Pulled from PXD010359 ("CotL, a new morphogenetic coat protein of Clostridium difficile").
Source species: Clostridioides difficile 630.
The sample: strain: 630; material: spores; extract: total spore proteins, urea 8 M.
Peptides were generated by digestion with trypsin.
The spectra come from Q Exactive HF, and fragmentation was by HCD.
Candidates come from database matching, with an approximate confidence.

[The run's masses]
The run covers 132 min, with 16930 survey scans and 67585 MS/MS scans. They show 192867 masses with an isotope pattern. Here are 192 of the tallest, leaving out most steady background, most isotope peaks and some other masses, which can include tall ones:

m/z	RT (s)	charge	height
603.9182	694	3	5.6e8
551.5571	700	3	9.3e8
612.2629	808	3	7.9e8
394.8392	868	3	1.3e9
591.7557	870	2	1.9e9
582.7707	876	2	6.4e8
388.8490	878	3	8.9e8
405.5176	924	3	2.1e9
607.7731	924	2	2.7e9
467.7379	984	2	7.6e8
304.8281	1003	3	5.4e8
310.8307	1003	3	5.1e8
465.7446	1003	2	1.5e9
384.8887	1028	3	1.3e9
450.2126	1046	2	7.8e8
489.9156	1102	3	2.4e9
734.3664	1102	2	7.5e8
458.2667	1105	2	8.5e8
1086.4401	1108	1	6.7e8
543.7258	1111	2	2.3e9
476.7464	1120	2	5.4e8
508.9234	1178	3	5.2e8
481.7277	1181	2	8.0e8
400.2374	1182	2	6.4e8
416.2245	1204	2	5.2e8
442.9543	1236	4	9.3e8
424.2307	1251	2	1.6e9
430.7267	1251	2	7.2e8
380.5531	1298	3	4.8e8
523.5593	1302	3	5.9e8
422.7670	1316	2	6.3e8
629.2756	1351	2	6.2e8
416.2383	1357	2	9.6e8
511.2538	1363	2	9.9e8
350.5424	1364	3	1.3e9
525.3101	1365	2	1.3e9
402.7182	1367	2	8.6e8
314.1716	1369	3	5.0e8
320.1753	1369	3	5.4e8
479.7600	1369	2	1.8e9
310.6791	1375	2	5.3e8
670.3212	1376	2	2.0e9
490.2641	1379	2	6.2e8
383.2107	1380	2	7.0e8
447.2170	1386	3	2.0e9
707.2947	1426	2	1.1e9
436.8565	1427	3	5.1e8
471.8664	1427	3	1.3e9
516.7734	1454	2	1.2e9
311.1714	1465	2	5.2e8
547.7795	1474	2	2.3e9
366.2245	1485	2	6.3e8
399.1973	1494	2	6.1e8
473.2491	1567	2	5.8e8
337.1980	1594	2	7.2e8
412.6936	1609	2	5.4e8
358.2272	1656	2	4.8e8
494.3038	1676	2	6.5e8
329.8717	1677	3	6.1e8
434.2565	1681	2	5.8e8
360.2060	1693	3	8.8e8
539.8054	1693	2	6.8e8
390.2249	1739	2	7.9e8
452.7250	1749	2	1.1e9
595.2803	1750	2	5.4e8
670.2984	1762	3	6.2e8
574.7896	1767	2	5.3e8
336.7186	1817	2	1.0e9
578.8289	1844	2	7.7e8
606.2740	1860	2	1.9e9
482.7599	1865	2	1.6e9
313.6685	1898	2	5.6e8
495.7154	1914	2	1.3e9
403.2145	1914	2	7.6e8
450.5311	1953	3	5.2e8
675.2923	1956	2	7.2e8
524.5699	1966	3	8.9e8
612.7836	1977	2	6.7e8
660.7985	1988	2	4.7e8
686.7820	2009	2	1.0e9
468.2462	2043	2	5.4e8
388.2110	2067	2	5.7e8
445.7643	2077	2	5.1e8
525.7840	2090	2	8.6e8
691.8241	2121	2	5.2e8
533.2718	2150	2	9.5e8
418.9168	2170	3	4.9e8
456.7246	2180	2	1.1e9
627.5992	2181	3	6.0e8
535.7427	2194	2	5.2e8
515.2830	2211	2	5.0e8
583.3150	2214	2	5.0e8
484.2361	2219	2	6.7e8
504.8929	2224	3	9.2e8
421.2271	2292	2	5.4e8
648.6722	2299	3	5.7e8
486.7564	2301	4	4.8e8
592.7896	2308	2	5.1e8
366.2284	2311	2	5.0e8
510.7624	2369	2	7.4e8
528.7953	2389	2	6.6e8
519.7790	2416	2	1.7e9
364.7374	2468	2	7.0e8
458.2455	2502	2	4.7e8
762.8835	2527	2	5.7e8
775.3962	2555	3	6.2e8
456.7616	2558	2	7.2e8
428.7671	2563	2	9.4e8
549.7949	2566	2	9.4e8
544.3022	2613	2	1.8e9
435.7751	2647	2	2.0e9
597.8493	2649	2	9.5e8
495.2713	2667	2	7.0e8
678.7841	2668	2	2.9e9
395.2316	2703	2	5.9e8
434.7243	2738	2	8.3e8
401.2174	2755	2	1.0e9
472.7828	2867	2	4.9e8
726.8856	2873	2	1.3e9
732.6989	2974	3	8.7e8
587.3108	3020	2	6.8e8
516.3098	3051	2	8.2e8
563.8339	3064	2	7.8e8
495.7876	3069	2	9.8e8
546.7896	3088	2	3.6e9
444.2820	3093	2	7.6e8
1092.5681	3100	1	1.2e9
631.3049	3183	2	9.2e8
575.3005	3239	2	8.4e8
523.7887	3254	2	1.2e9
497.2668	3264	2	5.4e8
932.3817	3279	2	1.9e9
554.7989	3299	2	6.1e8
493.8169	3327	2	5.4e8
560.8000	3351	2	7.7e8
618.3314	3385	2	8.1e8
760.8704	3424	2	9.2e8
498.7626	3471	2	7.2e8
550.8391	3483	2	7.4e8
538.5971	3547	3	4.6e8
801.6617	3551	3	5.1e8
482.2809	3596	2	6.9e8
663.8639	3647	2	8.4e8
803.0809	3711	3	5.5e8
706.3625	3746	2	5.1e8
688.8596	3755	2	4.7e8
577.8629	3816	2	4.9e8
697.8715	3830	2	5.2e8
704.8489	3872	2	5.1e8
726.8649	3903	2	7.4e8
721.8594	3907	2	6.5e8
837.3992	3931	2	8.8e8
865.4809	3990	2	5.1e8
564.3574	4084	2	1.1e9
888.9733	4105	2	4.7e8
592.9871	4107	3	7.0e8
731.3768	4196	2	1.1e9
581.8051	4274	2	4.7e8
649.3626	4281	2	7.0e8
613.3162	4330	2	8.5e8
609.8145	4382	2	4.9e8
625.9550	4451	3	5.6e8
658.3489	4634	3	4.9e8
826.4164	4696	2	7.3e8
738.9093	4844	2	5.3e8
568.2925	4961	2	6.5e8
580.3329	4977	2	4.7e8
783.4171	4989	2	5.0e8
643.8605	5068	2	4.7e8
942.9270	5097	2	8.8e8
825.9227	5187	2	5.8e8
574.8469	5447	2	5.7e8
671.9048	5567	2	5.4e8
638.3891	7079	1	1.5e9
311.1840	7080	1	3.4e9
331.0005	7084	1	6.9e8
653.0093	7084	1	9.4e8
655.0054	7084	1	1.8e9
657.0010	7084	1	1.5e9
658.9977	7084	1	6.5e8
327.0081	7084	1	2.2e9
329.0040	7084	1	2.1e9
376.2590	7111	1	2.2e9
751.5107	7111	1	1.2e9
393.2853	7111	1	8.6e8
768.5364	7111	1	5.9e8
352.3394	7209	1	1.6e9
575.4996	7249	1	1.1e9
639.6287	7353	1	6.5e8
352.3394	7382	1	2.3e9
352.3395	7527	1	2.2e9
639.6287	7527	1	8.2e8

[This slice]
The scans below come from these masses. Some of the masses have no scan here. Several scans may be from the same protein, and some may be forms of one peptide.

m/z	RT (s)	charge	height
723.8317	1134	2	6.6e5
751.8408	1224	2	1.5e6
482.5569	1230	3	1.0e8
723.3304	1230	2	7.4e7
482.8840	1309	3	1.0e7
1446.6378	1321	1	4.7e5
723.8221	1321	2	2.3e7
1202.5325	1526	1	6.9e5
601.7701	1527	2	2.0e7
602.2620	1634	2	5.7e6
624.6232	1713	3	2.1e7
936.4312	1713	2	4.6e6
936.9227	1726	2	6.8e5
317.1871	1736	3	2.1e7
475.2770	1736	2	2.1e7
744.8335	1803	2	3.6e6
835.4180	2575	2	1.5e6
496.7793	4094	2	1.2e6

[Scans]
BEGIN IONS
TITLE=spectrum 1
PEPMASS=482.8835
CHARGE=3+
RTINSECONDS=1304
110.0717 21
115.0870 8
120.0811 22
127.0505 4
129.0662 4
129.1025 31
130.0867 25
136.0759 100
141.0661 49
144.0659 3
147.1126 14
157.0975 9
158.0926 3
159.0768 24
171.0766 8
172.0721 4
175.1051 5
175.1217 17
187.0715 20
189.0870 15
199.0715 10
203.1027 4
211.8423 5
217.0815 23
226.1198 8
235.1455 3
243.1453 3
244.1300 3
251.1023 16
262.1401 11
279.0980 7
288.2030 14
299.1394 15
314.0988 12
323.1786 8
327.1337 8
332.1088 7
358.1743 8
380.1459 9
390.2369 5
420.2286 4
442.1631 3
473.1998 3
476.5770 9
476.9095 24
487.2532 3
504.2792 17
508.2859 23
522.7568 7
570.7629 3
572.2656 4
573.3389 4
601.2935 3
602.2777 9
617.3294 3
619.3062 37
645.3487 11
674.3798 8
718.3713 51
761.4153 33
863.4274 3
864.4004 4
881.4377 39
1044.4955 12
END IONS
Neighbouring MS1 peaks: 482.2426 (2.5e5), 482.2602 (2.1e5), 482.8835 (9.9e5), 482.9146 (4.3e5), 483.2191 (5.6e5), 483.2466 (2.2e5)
Possible peptides:
1) ADTDYYVN(deam)NKDK, near certain
Protein: Phage-related cell wall hydrolase (Endolysin) (CD630_18980, Q187L1)
Ion assignments: 136.0759 is immonium Y | 718.3713 is y6 | 881.4377 is y7 | 619.3062 is y5 | 129.1025 is y1-H2O | 130.0867 is y1-NH3 | 159.0768 is a2 | 217.0815 is internal DT | 187.0715 is b2 | 504.2792 is y4 | 251.1023 is internal DY-CO | 189.0870 is internal DT-CO | 299.1394 is internal YY-CO | 147.1126 is y1 | 1044.4955 is y8 | 314.0988 is internal DTD-H2O | 262.1401 is y2 | 199.0715 is internal DT-H2O | 380.1459 is internal TDY | 602.2777 is y5-NH3 | 327.1337 is internal YY | 358.1743 is internal N(deam)NK | 522.7568 is y8(2+) | 279.0980 is internal DY | 332.1088 is internal DTD | 390.2369 is y3 | 864.4004 is y7-NH3 | 243.1453 is internal NK | 442.1631 is internal DYY | 601.2935 is y5-H2O | 487.2532 is y4-NH3 | 244.1300 is y2-H2O | 863.4274 is y7-H2O | 473.1998 is internal N(deam)NKD

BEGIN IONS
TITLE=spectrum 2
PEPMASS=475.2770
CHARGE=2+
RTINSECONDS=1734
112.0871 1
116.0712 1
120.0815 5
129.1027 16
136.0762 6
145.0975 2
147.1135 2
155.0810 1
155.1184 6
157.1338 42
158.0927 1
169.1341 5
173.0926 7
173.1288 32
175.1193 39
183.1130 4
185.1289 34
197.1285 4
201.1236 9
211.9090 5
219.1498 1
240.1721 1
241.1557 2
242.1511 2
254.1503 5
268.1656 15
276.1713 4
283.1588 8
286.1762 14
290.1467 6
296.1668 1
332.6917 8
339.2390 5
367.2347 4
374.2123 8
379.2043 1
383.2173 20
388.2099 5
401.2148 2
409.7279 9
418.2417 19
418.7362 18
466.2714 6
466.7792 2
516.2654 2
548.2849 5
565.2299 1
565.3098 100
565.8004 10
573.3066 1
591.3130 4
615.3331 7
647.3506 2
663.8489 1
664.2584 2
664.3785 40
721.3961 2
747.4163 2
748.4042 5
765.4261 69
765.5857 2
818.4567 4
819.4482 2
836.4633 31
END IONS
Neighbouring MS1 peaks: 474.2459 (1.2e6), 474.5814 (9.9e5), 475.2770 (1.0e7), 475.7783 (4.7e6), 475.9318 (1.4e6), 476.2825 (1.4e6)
Possible peptides:
1) LATVFKDR, near certain
Protein: Phage-related cell wall hydrolase (Endolysin) (CD630_18980, Q187L1)
Ion assignments: 565.3098 is y4 | 765.4261 is y6 | 157.1338 is a2 | 664.3785 is y5 | 175.1193 is y1 | 185.1289 is b2 | 173.1288 is internal TV-CO | 836.4633 is y7 | 383.2173 is y6(2+) | 418.2417 is y3 | 418.7362 is y7(2+) | 268.1656 is b3-H2O | 286.1762 is b3 | 409.7279 is y7-H2O(2+) | 201.1236 is internal TV | 283.1588 is y4(2+) | 332.6917 is y5(2+) | 374.2123 is y6-H2O(2+) | 173.0926 is internal AT | 466.2714 is parent-H2O(2+) | 290.1467 is y2 | 548.2849 is y4-NH3 | 120.0815 is immonium F | 748.4042 is y6-NH3 | 276.1713 is internal FK | 818.4567 is y7-H2O | 367.2347 is b4-H2O | 183.1130 is internal TV-H2O | 401.2148 is y3-NH3 | 747.4163 is y6-H2O | 145.0975 is internal AT-CO | 647.3506 is y5-NH3 | 158.0927 is y1-NH3 | 112.0871 is immonium R-NH3 | 155.0810 is internal AT-H2O

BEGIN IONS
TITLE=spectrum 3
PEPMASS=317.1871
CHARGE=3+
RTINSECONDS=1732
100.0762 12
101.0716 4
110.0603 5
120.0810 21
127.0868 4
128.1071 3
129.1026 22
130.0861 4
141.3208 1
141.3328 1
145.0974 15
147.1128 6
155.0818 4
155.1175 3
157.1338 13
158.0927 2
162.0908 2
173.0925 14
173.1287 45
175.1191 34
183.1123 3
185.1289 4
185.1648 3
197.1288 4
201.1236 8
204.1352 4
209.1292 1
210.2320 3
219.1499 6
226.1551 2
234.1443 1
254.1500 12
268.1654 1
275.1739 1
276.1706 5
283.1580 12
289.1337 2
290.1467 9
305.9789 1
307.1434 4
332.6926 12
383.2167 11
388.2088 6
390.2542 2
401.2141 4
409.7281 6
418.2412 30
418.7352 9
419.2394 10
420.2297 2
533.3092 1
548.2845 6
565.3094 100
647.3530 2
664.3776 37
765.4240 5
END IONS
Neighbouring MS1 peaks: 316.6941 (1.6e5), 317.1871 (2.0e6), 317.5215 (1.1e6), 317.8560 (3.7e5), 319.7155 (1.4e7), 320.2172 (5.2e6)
Same neutral mass as scan 2, at another charge and at about the same time. Recurring here: scan 2's y3, y4, y4(2+), y5, y5(2+), y6, y6(2+) and y7(2+).
Possible peptides:
1) LATVFKDR, near certain
Protein: Phage-related cell wall hydrolase (Endolysin) (CD630_18980, Q187L1)
Ion assignments: 565.3094 is y4 | 173.1287 is internal TV-CO | 664.3776 is y5 | 175.1191 is y1 | 418.2412 is y3 | 120.0810 is immonium F | 145.0974 is internal AT-CO | 173.0925 is internal AT | 157.1338 is a2 | 332.6926 is y5(2+) | 283.1580 is y4(2+) | 383.2167 is y6(2+) | 419.2394 is y7(2+) isotope | 418.7352 is y7(2+) | 290.1467 is y2 | 201.1236 is internal TV | 409.7281 is y7-H2O(2+) | 548.2845 is y4-NH3 | 765.4240 is y6 | 276.1706 is internal FK | 155.0818 is internal AT-H2O | 401.2141 is y3-NH3 | 185.1289 is b2 | 183.1123 is internal TV-H2O | 647.3530 is y5-NH3 | 158.0927 is y1-NH3 | 268.1654 is b3-H2O

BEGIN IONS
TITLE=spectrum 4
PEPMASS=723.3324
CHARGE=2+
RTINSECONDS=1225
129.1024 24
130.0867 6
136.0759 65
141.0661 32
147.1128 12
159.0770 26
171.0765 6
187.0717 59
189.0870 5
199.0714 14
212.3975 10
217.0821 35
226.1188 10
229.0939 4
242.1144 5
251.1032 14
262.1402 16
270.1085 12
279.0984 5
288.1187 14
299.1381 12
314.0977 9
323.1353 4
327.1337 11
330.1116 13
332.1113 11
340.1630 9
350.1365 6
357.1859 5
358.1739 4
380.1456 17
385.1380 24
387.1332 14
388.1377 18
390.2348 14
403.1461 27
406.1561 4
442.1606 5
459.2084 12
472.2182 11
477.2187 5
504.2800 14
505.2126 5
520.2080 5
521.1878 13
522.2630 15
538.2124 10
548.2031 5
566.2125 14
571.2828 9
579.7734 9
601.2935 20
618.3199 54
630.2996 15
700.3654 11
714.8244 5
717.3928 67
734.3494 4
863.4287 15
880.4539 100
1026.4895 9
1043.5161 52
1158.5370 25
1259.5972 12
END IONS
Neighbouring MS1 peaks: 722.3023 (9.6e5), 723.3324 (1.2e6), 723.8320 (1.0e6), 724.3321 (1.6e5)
Against scan 1, this peptide measures about 0.98 Da lighter. The peaks in common include that scan's b2, y1, y2, y3 and y4. Shifted by that mass, divided by the ion's charge: that scan's y5 to 618.3199, y6 to 717.3928, y7 to 880.4539, y8 to 1043.5161, y8(2+) to 522.2630.
Possible peptides:
1) ADTDYYVNNKDK, near certain
Protein: Phage-related cell wall hydrolase (Endolysin) (CD630_18980, Q187L1)
Ion assignments: 880.4539 is y7 | 717.3928 is y6 | 136.0759 is immonium Y | 187.0717 is b2 | 618.3199 is y5 | 1043.5161 is y8 | 217.0821 is internal DT | 403.1461 is b4 | 159.0770 is a2 | 1158.5370 is y9 | 129.1024 is y1-H2O | 385.1380 is b4-H2O | 601.2935 is y5-NH3 | 380.1456 is internal TDY | 262.1402 is y2 | 863.4287 is y7-NH3 | 630.2996 is y10(2+) | 522.2630 is y8(2+) | 390.2348 is y3 | 566.2125 is b5 | 251.1032 is internal DY-CO | 199.0714 is internal DT-H2O | 504.2800 is y4 | 288.1187 is b3 | 1259.5972 is y10 | 147.1128 is y1 | 299.1381 is internal YY-CO | 270.1085 is b3-H2O | 700.3654 is y6-NH3 | 327.1337 is internal YY | 332.1113 is internal DTD | 472.2182 is internal NNKD | 538.2124 is a5 | 579.7734 is y9(2+) | 1026.4895 is y8-NH3 | 314.0977 is internal DTD-H2O | 130.0867 is y1-NH3 | 357.1859 is internal NNK | 279.0984 is internal DY | 189.0870 is internal DT-CO | 714.8244 is parent-NH3(2+) | 548.2031 is b5-H2O | 442.1606 is internal DYY | 229.0939 is internal NN | 358.1739 is internal NKD

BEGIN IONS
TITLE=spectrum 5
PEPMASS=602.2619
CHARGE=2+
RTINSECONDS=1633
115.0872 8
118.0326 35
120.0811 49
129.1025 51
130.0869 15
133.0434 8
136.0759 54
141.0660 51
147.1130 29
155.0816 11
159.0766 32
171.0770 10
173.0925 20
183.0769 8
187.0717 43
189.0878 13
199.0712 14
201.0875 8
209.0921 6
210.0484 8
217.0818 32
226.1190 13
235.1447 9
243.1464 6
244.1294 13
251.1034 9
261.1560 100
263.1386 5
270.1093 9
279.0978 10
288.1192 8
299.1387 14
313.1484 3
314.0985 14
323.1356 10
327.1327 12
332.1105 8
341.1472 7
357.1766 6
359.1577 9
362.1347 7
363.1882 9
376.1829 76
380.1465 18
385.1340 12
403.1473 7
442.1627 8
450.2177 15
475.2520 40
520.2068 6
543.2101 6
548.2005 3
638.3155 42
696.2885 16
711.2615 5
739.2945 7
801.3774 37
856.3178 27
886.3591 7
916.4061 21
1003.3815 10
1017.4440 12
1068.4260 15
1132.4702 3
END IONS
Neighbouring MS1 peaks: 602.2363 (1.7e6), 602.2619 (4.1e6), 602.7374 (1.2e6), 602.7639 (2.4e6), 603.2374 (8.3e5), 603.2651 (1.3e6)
Against scan 1, the neutral mass is about 243.12 Da lighter. Recurring here: scan 1's b2 and y1. Shifted by that mass: scan 1's y4 to 261.1560 (y2 here), y5 to 376.1829 (y3 here), y6 to 475.2520 (y4 here), y7 to 638.3155 (y5 here), y8 to 801.3774 (y6 here).
Possible peptides:
1) ADTDYYVN(deam)NK, near certain
Protein: Phage-related cell wall hydrolase (Endolysin) (CD630_18980, Q187L1)
Ion assignments: 261.1560 is y2 | 376.1829 is y3 | 136.0759 is immonium Y | 129.1025 is y1-H2O | 187.0717 is b2 | 638.3155 is y5 | 475.2520 is y4 | 801.3774 is y6 | 159.0766 is a2 | 217.0818 is internal DT | 147.1130 is y1 | 916.4061 is y7 | 380.1465 is internal TDY | 130.0869 is y1-NH3 | 199.0712 is internal DT-H2O | 314.0985 is internal DTD-H2O | 299.1387 is internal YY-CO | 189.0878 is internal DT-CO | 244.1294 is y2-NH3 | 385.1340 is b4-H2O | 1017.4440 is y8 | 327.1327 is internal YY | 279.0978 is internal DY | 359.1577 is y3-NH3 | 251.1034 is internal DY-CO | 270.1093 is b3-H2O | 235.1447 is internal YV-CO | 332.1105 is internal DTD | 442.1627 is internal DYY | 288.1192 is b3 | 403.1473 is b4 | 362.1347 is internal TDY-H2O | 543.2101 is internal TDYY | 243.1464 is y2-H2O | 263.1386 is internal YV | 711.2615 is b6-H2O | 1132.4702 is y9 | 548.2005 is b5-H2O

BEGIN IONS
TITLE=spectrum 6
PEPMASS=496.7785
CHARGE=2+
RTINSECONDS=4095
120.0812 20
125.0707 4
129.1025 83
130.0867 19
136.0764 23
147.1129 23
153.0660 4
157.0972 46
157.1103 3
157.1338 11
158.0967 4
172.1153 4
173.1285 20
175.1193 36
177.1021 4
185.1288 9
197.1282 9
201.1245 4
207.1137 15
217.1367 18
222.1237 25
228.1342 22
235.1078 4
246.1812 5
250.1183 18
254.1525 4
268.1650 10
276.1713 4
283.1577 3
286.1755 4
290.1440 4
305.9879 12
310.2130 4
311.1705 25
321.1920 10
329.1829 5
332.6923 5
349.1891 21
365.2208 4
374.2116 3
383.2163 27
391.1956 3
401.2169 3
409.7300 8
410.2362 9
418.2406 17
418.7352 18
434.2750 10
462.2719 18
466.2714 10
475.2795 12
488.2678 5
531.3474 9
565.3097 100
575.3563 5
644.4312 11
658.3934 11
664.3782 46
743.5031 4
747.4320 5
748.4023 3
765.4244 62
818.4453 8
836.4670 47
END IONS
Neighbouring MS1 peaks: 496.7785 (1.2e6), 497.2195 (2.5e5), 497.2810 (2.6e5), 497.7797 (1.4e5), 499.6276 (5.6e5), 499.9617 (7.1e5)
Relative to scan 3, the neutral mass is about 43.00 Da heavier. The peaks in common include scan 3's y3, y4, y4(2+), y5, y5(2+), y6, y6(2+) and y7(2+). Moved by the same mass: that scan's b2 to 228.1342.
Possible peptides:
1) (carb)-LATVFKDR, very likely
Protein: Phage-related cell wall hydrolase (Endolysin) (CD630_18980, Q187L1)
Ion assignments: 565.3097 is y4 | 129.1025 is a1 | 765.4244 is y6 | 836.4670 is y7 | 157.0972 is b1 | 664.3782 is y5 | 175.1193 is y1 | 383.2163 is y6(2+) | 311.1705 is b3-H2O | 228.1342 is b2 | 120.0812 is immonium F | 173.1285 is internal TV-CO | 418.7352 is y7(2+) | 418.2406 is y3 | 410.2362 is b4-H2O | 818.4453 is b7 | 332.6923 is y5(2+) | 488.2678 is parent-NH3(2+) | 329.1829 is b3 | 290.1440 is y2 | 276.1713 is internal FK | 201.1245 is internal TV | 283.1577 is y4(2+) | 401.2169 is y3-NH3 | 391.1956 is internal FKD | 374.2116 is y6-H2O(2+) | 748.4023 is y6-NH3 | 157.1103 is y1-H2O

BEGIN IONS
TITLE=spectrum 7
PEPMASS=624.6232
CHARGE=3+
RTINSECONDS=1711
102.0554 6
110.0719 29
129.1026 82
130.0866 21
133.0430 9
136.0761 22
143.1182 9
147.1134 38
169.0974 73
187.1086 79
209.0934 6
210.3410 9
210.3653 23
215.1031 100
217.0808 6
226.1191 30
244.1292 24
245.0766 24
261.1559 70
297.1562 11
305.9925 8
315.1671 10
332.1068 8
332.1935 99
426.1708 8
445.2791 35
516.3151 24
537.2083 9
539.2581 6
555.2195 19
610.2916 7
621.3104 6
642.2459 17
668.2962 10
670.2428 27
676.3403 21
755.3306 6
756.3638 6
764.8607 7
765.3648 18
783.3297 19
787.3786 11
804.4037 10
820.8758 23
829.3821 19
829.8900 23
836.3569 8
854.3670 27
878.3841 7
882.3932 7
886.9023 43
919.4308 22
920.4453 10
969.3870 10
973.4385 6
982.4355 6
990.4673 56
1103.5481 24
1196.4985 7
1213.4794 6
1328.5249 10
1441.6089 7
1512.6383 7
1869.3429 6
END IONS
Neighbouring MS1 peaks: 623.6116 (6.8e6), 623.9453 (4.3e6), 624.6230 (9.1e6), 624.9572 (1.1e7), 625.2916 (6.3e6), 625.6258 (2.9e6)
Possible peptides:
1) VDESSNHLADQC(cam)AIANK, near certain
Protein: Phage-related cell wall hydrolase (Endolysin) (CD630_18980, Q187L1)
Ion assignments: 215.1031 is b2 | 332.1935 is y3 | 129.1026 is y1-H2O | 187.1086 is a2 | 261.1559 is y2 | 990.4673 is y9 | 886.9023 is y16(2+) | 147.1134 is y1 | 445.2791 is y4 | 110.0719 is immonium H | 854.3670 is b16-H2O(2+) | 244.1292 is y2-NH3 | 245.0766 is internal DE | 516.3151 is y5 | 1103.5481 is y10 | 820.8758 is y15-NH3(2+) | 829.8900 is y15(2+) isotope | 919.4308 is y8 | 676.3403 is y6 | 130.0866 is y1-NH3 | 829.3821 is y15(2+) | 787.3786 is y7-NH3 | 315.1671 is y3-NH3 | 804.4037 is y7 | 133.0430 is immonium C(cam) | 332.1068 is internal DES | 426.1708 is internal SSNH | 764.8607 is y14(2+) | 882.3932 is b8 | 878.3841 is y16-NH3(2+) | 102.0554 is immonium E | 217.0808 is internal ES | 973.4385 is y9-NH3

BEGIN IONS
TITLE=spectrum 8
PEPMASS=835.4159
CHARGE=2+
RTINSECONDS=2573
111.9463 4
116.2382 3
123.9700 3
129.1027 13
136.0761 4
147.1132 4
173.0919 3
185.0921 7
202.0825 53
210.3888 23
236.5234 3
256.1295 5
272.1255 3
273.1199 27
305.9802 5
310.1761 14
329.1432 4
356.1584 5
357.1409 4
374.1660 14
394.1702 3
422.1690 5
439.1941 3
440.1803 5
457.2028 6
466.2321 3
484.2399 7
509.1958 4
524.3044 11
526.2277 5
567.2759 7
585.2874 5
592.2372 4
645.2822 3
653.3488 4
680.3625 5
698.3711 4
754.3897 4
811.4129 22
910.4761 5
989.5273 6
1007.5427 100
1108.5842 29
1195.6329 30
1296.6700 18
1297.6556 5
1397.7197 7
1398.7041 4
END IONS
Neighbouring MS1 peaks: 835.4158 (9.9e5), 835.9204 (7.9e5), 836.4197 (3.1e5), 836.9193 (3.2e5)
Possible peptides:
1) SNATTSTPVGTETIYK, near certain
Protein: Phage-related cell wall hydrolase (Endolysin) (CD630_18980, Q187L1)
Ion assignments: 1007.5427 is y9 | 202.0825 is b2 | 1195.6329 is y11 | 1108.5842 is y10 | 273.1199 is b3 | 811.4129 is y7 | 1296.6700 is y12 | 310.1761 is y2 | 374.1660 is b4 | 129.1027 is y1-H2O | 524.3044 is y4 | 484.2399 is internal PVGTE | 1397.7197 is y13 | 989.5273 is y9-H2O | 457.2028 is b5-H2O | 356.1584 is b4-H2O | 585.2874 is internal PVGTET | 910.4761 is y8 | 653.3488 is y5 | 754.3897 is y6 | 136.0761 is immonium Y | 357.1409 is b4-NH3 | 147.1132 is y1 | 173.0919 is internal AT | 645.2822 is b7-H2O

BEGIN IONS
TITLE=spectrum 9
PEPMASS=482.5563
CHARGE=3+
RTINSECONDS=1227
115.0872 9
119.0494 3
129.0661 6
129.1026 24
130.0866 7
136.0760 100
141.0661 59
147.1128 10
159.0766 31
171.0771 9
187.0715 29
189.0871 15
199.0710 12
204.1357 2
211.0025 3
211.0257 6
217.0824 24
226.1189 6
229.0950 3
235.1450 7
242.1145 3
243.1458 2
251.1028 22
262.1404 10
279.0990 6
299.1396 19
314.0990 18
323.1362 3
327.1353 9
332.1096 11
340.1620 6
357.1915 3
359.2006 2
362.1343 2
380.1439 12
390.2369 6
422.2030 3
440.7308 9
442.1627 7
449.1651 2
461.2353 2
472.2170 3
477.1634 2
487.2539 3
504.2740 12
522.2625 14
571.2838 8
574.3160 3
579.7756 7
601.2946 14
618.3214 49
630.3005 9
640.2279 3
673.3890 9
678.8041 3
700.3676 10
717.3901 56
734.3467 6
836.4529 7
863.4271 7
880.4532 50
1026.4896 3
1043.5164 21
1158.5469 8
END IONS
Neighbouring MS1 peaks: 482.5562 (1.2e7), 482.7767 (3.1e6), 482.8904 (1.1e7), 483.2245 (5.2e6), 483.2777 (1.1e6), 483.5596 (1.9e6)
The same neutral mass as scan 4, in a different charge state and at about the same time. Shared peaks include scan 4's y5, y6, y7, y8, y8(2+), y9, y9(2+) and y10(2+).
Possible peptides:
1) ADTDYYVNNKDK, near certain
Protein: Phage-related cell wall hydrolase (Endolysin) (CD630_18980, Q187L1)
Ion assignments: 136.0760 is immonium Y | 717.3901 is y6 | 880.4532 is y7 | 618.3214 is y5 | 159.0766 is a2 | 187.0715 is b2 | 217.0824 is internal DT | 129.1026 is y1-H2O | 251.1028 is internal DY-CO | 1043.5164 is y8 | 299.1396 is internal YY-CO | 314.0990 is internal DTD-H2O | 189.0871 is internal DT-CO | 522.2625 is y8(2+) | 601.2946 is y5-NH3 | 504.2740 is y4 | 199.0710 is internal DT-H2O | 380.1439 is internal TDY | 332.1096 is internal DTD | 147.1128 is y1 | 700.3676 is y6-NH3 | 262.1404 is y2 | 630.3005 is y10(2+) | 327.1353 is internal YY | 440.7308 is y7(2+) | 1158.5469 is y9 | 863.4271 is y7-NH3 | 442.1627 is internal DYY | 579.7756 is y9(2+) | 130.0866 is y1-NH3 | 390.2369 is y3 | 279.0990 is internal DY | 472.2170 is internal NNKD | 487.2539 is y4-NH3 | 678.8041 is y11-H2O(2+) | 357.1915 is internal NNK | 1026.4896 is y8-NH3 | 229.0950 is internal NN | 359.2006 is y6(2+) | 243.1458 is internal NK | 362.1343 is internal TDY-H2O
Likely co-fragmented peptide: KYVLAGEGK/2 at m/z 482.78, with 204.1357 is y2 | 461.2353 is y5 | 574.3160 is y6 | 673.3890 is y7 | 836.4529 is y8

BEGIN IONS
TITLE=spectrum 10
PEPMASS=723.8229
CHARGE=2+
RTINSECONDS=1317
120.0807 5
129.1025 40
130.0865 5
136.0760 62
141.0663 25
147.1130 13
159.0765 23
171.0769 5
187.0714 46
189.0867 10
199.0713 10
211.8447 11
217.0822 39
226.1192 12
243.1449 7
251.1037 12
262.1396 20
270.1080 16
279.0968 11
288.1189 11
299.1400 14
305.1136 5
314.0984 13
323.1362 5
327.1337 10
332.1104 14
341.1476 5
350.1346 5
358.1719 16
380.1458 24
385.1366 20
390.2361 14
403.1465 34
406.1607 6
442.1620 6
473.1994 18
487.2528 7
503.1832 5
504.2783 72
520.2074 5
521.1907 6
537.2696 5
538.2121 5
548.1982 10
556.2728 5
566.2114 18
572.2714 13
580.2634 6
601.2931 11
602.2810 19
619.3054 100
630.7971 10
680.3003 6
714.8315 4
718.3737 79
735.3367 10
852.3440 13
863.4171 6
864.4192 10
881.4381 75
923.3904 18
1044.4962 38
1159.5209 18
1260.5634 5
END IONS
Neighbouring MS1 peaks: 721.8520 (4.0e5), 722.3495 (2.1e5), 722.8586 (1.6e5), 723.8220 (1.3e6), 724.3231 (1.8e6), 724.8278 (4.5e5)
Same neutral mass as scan 1, at another charge and at about the same time. Recurring here: that scan's y1, y2, y3, y4, y5, y6, y7 and y8.
Possible peptides:
1) ADTDYYVN(deam)NKDK, near certain
Protein: Phage-related cell wall hydrolase (Endolysin) (CD630_18980, Q187L1)
Ion assignments: 619.3054 is y5 | 718.3737 is y6 | 881.4381 is y7 | 504.2783 is y4 | 136.0760 is immonium Y | 187.0714 is b2 | 129.1025 is y1-H2O | 217.0822 is internal DT | 1044.4962 is y8 | 403.1465 is b4 | 380.1458 is internal TDY | 159.0765 is a2 | 262.1396 is y2 | 385.1366 is b4-H2O | 602.2810 is y5-NH3 | 473.1994 is internal N(deam)NKD | 566.2114 is b5 | 1159.5209 is y9 | 270.1080 is b3-H2O | 358.1719 is internal N(deam)NK | 332.1104 is internal DTD | 299.1400 is internal YY-CO | 390.2361 is y3 | 314.0984 is internal DTD-H2O | 147.1130 is y1 | 251.1037 is internal DY-CO | 279.0968 is internal DY | 288.1189 is b3 | 601.2931 is y5-H2O | 327.1337 is internal YY | 864.4192 is y7-NH3 | 189.0867 is internal DT-CO | 548.1982 is b5-H2O | 630.7971 is y10(2+) | 199.0713 is internal DT-H2O | 487.2528 is y4-NH3 | 243.1449 is internal NK | 442.1620 is internal DYY | 580.2634 is y9(2+) | 1260.5634 is y10 | 538.2121 is a5 | 130.0865 is y1-NH3

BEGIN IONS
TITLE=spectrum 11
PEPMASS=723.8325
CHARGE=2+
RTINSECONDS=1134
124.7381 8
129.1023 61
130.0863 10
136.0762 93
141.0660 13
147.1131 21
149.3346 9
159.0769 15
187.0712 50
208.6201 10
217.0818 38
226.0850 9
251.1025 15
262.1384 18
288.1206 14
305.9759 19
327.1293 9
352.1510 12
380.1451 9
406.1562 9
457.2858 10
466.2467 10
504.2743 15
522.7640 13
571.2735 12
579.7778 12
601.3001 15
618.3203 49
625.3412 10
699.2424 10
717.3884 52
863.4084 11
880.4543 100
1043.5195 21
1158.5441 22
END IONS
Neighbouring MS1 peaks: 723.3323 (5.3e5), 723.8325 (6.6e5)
Possible peptides:
1) ADTDYYVNNKDK with an M+1 precursor, near certain
Protein: Phage-related cell wall hydrolase (Endolysin) (CD630_18980, Q187L1)
Ion assignments: 880.4543 is y7 | 136.0762 is immonium Y | 129.1023 is y1-H2O | 717.3884 is y6 | 187.0712 is b2 | 618.3203 is y5 | 217.0818 is internal DT | 1158.5441 is y9 | 1043.5195 is y8 | 147.1131 is y1 | 262.1384 is y2 | 504.2743 is y4 | 601.3001 is y5-NH3 | 159.0769 is a2 | 288.1206 is b3 | 579.7778 is y9(2+) | 130.0863 is y1-NH3 | 380.1451 is internal TDY

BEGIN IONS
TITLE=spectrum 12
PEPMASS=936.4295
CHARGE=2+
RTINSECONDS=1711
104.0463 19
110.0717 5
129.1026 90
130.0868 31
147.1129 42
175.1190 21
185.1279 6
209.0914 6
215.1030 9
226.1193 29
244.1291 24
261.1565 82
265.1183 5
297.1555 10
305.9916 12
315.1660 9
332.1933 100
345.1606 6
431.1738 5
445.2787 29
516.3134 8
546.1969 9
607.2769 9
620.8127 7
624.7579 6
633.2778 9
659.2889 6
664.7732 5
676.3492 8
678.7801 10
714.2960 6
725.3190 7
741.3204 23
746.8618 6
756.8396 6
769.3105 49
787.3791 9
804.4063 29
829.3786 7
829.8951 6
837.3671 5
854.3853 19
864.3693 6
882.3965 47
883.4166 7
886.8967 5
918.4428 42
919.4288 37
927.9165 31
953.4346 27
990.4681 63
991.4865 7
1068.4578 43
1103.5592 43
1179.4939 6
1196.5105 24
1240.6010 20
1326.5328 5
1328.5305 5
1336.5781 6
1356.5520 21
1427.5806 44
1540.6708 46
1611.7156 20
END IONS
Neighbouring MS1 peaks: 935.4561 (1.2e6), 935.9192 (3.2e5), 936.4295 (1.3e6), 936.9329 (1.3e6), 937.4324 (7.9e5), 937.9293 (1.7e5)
Same neutral mass as scan 7, in a different charge state and at about the same time. The peaks in common include scan 7's y5, y6, y7, y8, y9, y10, y15(2+) and y16(2+).
Possible peptides:
1) VDESSNHLADQC(cam)AIANK, near certain
Protein: Phage-related cell wall hydrolase (Endolysin) (CD630_18980, Q187L1)
Ion assignments: 332.1933 is y3 | 129.1026 is y1-H2O | 261.1565 is y2 | 990.4681 is y9 | 769.3105 is b7 | 882.3965 is b8 | 1540.6708 is b14 | 1427.5806 is b13 | 1068.4578 is b10 | 1103.5592 is y10 | 147.1129 is y1 | 919.4288 is y8 | 130.0868 is y1-NH3 | 927.9165 is parent-NH3(2+) | 804.4063 is y7 | 445.2787 is y4 | 953.4346 is b9 | 244.1291 is y2-NH3 | 1196.5105 is b11 | 741.3204 is a7 | 1356.5520 is b12 | 1240.6010 is y11 | 1611.7156 is b15 | 854.3853 is b16-H2O(2+) | 678.7801 is b12(2+) | 315.1660 is y3-NH3 | 787.3791 is y7-NH3 | 215.1030 is b2 | 676.3492 is y6 | 516.3134 is y5 | 829.3786 is y15(2+) | 620.8127 is y11(2+) | 185.1279 is internal LA | 714.2960 is b13(2+) | 1179.4939 is b11-NH3 | 345.1606 is internal C(cam)AI | 886.8967 is y16(2+) | 110.0717 is immonium H | 431.1738 is b4

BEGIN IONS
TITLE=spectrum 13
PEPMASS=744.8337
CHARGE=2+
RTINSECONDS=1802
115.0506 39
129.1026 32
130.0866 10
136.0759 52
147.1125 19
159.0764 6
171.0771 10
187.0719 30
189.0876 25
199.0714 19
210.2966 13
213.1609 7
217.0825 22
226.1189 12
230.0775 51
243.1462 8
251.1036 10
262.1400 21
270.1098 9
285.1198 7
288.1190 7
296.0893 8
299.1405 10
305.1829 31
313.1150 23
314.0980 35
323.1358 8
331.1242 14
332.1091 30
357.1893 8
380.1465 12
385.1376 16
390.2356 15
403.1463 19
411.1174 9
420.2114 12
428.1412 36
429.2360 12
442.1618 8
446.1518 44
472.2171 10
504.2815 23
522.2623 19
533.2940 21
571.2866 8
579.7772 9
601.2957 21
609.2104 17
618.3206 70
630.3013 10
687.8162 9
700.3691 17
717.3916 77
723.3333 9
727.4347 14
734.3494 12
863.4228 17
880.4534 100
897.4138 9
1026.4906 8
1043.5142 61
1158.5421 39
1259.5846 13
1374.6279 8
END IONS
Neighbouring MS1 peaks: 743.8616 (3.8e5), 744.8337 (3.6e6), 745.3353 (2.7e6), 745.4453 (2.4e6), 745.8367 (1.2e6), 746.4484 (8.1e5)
Compared with scan 4, this peptide measures about 43.00 Da heavier. Shared peaks include scan 4's y6, y7, y8, y8(2+), y9, y9(2+), y10 and y10(2+). Shifted by that mass: scan 4's b2 to 230.0775, b3 to 331.1242, b4 to 446.1518, b5 to 609.2104.
Possible peptides:
1) (carb)-ADTDYYVNNKDK, very likely
Protein: Phage-related cell wall hydrolase (Endolysin) (CD630_18980, Q187L1)
Ion assignments: 880.4534 is y7 | 717.3916 is y6 | 618.3206 is y5 | 1043.5142 is y8 | 136.0759 is immonium Y | 230.0775 is b2 | 446.1518 is b4 | 115.0506 is b1 | 1158.5421 is y9 | 428.1412 is b4-H2O | 314.0980 is internal DTD-H2O | 129.1026 is y1-H2O | 332.1091 is internal DTD | 189.0876 is internal DT-CO | 504.2815 is y4 | 313.1150 is b3-H2O | 217.0825 is internal DT | 601.2957 is y5-NH3 | 262.1400 is y2 | 522.2623 is y8(2+) | 199.0714 is internal DT-H2O | 147.1125 is y1 | 863.4228 is y7-NH3 | 700.3691 is y6-NH3 | 609.2104 is b5 | 390.2356 is y3 | 331.1242 is b3 | 1259.5846 is y10 | 380.1465 is internal TDY | 130.0866 is y1-NH3 | 472.2171 is internal NNKD | 630.3013 is y10(2+) | 687.8162 is y11(2+) | 579.7772 is y9(2+) | 1374.6279 is y11 | 1026.4906 is y8-NH3 | 442.1618 is internal DYY | 357.1893 is internal NNK | 243.1462 is internal NK

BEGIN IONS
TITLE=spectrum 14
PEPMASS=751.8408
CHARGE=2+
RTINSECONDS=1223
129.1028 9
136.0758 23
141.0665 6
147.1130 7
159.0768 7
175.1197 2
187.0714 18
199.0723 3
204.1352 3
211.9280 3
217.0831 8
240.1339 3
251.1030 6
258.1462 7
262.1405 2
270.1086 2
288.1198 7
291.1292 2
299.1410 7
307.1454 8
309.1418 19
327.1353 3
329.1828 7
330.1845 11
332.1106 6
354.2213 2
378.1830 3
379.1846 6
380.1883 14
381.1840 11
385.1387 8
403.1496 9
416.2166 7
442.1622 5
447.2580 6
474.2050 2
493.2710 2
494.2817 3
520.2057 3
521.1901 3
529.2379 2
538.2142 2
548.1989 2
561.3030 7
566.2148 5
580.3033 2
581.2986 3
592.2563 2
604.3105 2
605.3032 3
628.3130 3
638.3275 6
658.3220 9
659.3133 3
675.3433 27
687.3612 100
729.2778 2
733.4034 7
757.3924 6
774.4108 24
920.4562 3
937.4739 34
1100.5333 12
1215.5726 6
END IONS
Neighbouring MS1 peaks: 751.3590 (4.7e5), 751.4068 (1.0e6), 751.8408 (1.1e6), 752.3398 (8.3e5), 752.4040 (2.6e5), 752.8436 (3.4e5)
Against scan 4, this peptide measures about 57.02 Da heavier. The peaks in common include scan 4's b2, b3, b4, b5, y1 and y2. Moved by the same mass: that scan's y3 to 447.2580, y4 to 561.3030, y5 to 675.3433, y6 to 774.4108, y7 to 937.4739.
Possible peptides:
1) ADTDYYVNNK(cam)DK, likely
Protein: Phage-related cell wall hydrolase (Endolysin) (CD630_18980, Q187L1), if the peptide is right
Ion assignments: 937.4739 is y7 | 675.3433 is y5 | 774.4108 is y6 | 136.0758 is immonium Y | 187.0714 is b2 | 1100.5333 is y8 | 658.3220 is y5-NH3 | 403.1496 is b4 | 129.1028 is y1-H2O | 385.1387 is b4-H2O | 217.0831 is internal DT | 147.1130 is y1 | 159.0768 is a2 | 299.1410 is internal YY-CO | 288.1198 is b3 | 561.3030 is y4 | 757.3924 is y6-NH3 | 332.1106 is internal DTD | 1215.5726 is y9 | 447.2580 is y3 | 566.2148 is b5 | 442.1622 is internal DYY | 327.1353 is internal YY | 199.0723 is internal DT-H2O | 920.4562 is y7-NH3 | 270.1086 is b3-H2O | 538.2142 is a5 | 729.2778 is b6 | 548.1989 is b5-H2O | 529.2379 is internal NNK(cam)D | 262.1405 is y2

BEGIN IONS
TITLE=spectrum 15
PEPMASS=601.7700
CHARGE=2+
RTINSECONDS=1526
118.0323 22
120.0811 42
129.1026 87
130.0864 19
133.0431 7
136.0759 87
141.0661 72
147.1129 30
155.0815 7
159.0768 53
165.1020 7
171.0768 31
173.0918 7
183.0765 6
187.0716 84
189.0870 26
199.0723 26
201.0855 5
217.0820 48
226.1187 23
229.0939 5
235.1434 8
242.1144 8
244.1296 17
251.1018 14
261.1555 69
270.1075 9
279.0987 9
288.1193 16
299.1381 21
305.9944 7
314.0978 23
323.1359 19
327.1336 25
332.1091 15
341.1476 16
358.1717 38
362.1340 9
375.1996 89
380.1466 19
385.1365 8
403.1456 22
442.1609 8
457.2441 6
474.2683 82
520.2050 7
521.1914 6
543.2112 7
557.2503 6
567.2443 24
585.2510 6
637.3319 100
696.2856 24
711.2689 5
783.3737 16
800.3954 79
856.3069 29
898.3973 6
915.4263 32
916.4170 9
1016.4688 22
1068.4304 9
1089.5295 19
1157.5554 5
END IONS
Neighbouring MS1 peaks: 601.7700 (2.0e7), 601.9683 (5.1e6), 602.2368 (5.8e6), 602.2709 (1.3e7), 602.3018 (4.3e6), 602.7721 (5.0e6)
Compared with scan 5, this peptide measures about 0.98 Da lighter. Shared peaks include that scan's b2, b3, b4, y1 and y2. Moved by the same mass: scan 5's y3 to 375.1996, y4 to 474.2683, y5 to 637.3319, y6 to 800.3954, y7 to 915.4263.
Possible peptides:
1) ADTDYYVNNK, near certain
Protein: Phage-related cell wall hydrolase (Endolysin) (CD630_18980, Q187L1)
Ion assignments: 637.3319 is y5 | 375.1996 is y3 | 129.1026 is y1-H2O | 136.0759 is immonium Y | 187.0716 is b2 | 474.2683 is y4 | 800.3954 is y6 | 261.1555 is y2 | 159.0768 is a2 | 217.0820 is internal DT | 358.1717 is y3-NH3 | 915.4263 is y7 | 147.1129 is y1 | 199.0723 is internal DT-H2O | 189.0870 is internal DT-CO | 327.1336 is internal YY | 314.0978 is internal DTD-H2O | 1016.4688 is y8 | 403.1456 is b4 | 299.1381 is internal YY-CO | 380.1466 is internal TDY | 130.0864 is y1-NH3 | 244.1296 is y2-NH3 | 783.3737 is y6-NH3 | 288.1193 is b3 | 332.1091 is internal DTD | 251.1018 is internal DY-CO | 279.0987 is internal DY | 362.1340 is internal TDY-H2O | 270.1075 is b3-H2O | 442.1609 is internal DYY | 385.1365 is b4-H2O | 543.2112 is internal TDYY | 557.2503 is y9-H2O(2+) | 898.3973 is y7-NH3 | 457.2441 is y4-NH3 | 229.0939 is internal NN | 711.2689 is b6-H2O

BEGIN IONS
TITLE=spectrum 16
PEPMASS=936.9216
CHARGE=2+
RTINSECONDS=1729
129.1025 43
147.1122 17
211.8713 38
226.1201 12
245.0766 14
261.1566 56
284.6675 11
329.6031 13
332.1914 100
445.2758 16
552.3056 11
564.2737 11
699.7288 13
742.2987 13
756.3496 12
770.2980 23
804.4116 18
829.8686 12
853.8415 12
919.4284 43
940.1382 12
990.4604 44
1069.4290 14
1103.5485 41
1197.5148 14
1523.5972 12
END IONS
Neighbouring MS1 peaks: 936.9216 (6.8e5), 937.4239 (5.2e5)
Compared with scan 7, this peptide measures about 0.98 Da heavier. Shared peaks include that scan's y1, y2, y3, y4, y7, y8, y9 and y10. Moved by the same mass, divided by the ion's charge: that scan's y15(2+) to 829.8686.
Possible peptides:
1) VDESSN(deam)HLADQC(cam)AIANK, very likely
Protein: Phage-related cell wall hydrolase (Endolysin) (CD630_18980, Q187L1)
Ion assignments: 332.1914 is y3 | 261.1566 is y2 | 990.4604 is y9 | 129.1025 is y1-H2O | 919.4284 is y8 | 1103.5485 is y10 | 770.2980 is b7 | 804.4116 is y7 | 147.1122 is y1 | 445.2758 is y4 | 1069.4290 is b10 | 245.0766 is internal DE | 1197.5148 is b11 | 742.2987 is a7 | 756.3496 is y14-H2O(2+) | 829.8686 is y15(2+)

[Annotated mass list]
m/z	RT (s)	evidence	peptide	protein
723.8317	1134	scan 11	ADTDYYVNNKDK with an M+1 precursor	Phage-related cell wall hydrolase (Endolysin) (Q187L1)
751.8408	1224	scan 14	ADTDYYVNNK(cam)DK (uncertain)	Phage-related cell wall hydrolase (Endolysin) (Q187L1), if the peptide is right
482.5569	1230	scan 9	ADTDYYVNNKDK	Phage-related cell wall hydrolase (Endolysin) (Q187L1)
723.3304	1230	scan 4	ADTDYYVNNKDK	Phage-related cell wall hydrolase (Endolysin) (Q187L1)
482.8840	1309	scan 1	ADTDYYVN(deam)NKDK	Phage-related cell wall hydrolase (Endolysin) (Q187L1)
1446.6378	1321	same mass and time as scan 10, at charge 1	ADTDYYVN(deam)NKDK	Phage-related cell wall hydrolase (Endolysin) (Q187L1)
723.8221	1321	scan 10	ADTDYYVN(deam)NKDK	Phage-related cell wall hydrolase (Endolysin) (Q187L1)
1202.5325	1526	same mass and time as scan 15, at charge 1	ADTDYYVNNK	Phage-related cell wall hydrolase (Endolysin) (Q187L1)
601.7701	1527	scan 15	ADTDYYVNNK	Phage-related cell wall hydrolase (Endolysin) (Q187L1)
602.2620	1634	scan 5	ADTDYYVN(deam)NK	Phage-related cell wall hydrolase (Endolysin) (Q187L1)
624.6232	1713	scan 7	VDESSNHLADQC(cam)AIANK	Phage-related cell wall hydrolase (Endolysin) (Q187L1)
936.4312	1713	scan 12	VDESSNHLADQC(cam)AIANK	Phage-related cell wall hydrolase (Endolysin) (Q187L1)
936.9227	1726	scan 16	VDESSN(deam)HLADQC(cam)AIANK	Phage-related cell wall hydrolase (Endolysin) (Q187L1)
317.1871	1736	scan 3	LATVFKDR	Phage-related cell wall hydrolase (Endolysin) (Q187L1)
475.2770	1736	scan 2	LATVFKDR	Phage-related cell wall hydrolase (Endolysin) (Q187L1)
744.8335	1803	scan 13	(carb)-ADTDYYVNNKDK	Phage-related cell wall hydrolase (Endolysin) (Q187L1)
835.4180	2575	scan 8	SNATTSTPVGTETIYK	Phage-related cell wall hydrolase (Endolysin) (Q187L1)
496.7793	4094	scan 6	(carb)-LATVFKDR	Phage-related cell wall hydrolase (Endolysin) (Q187L1)

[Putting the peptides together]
- Scans 1, 2, 3, 4, 5, 6, 7, 8, 9, 10, 11, 12, 13, 15 and 16: 5 peptides of Phage-related cell wall hydrolase (Endolysin) (CD630_18980, Q187L1). These scans cover residues 51-67, 80-95, 110-117 and 148-159 of its 262 residues. Scan 14 may belong here too.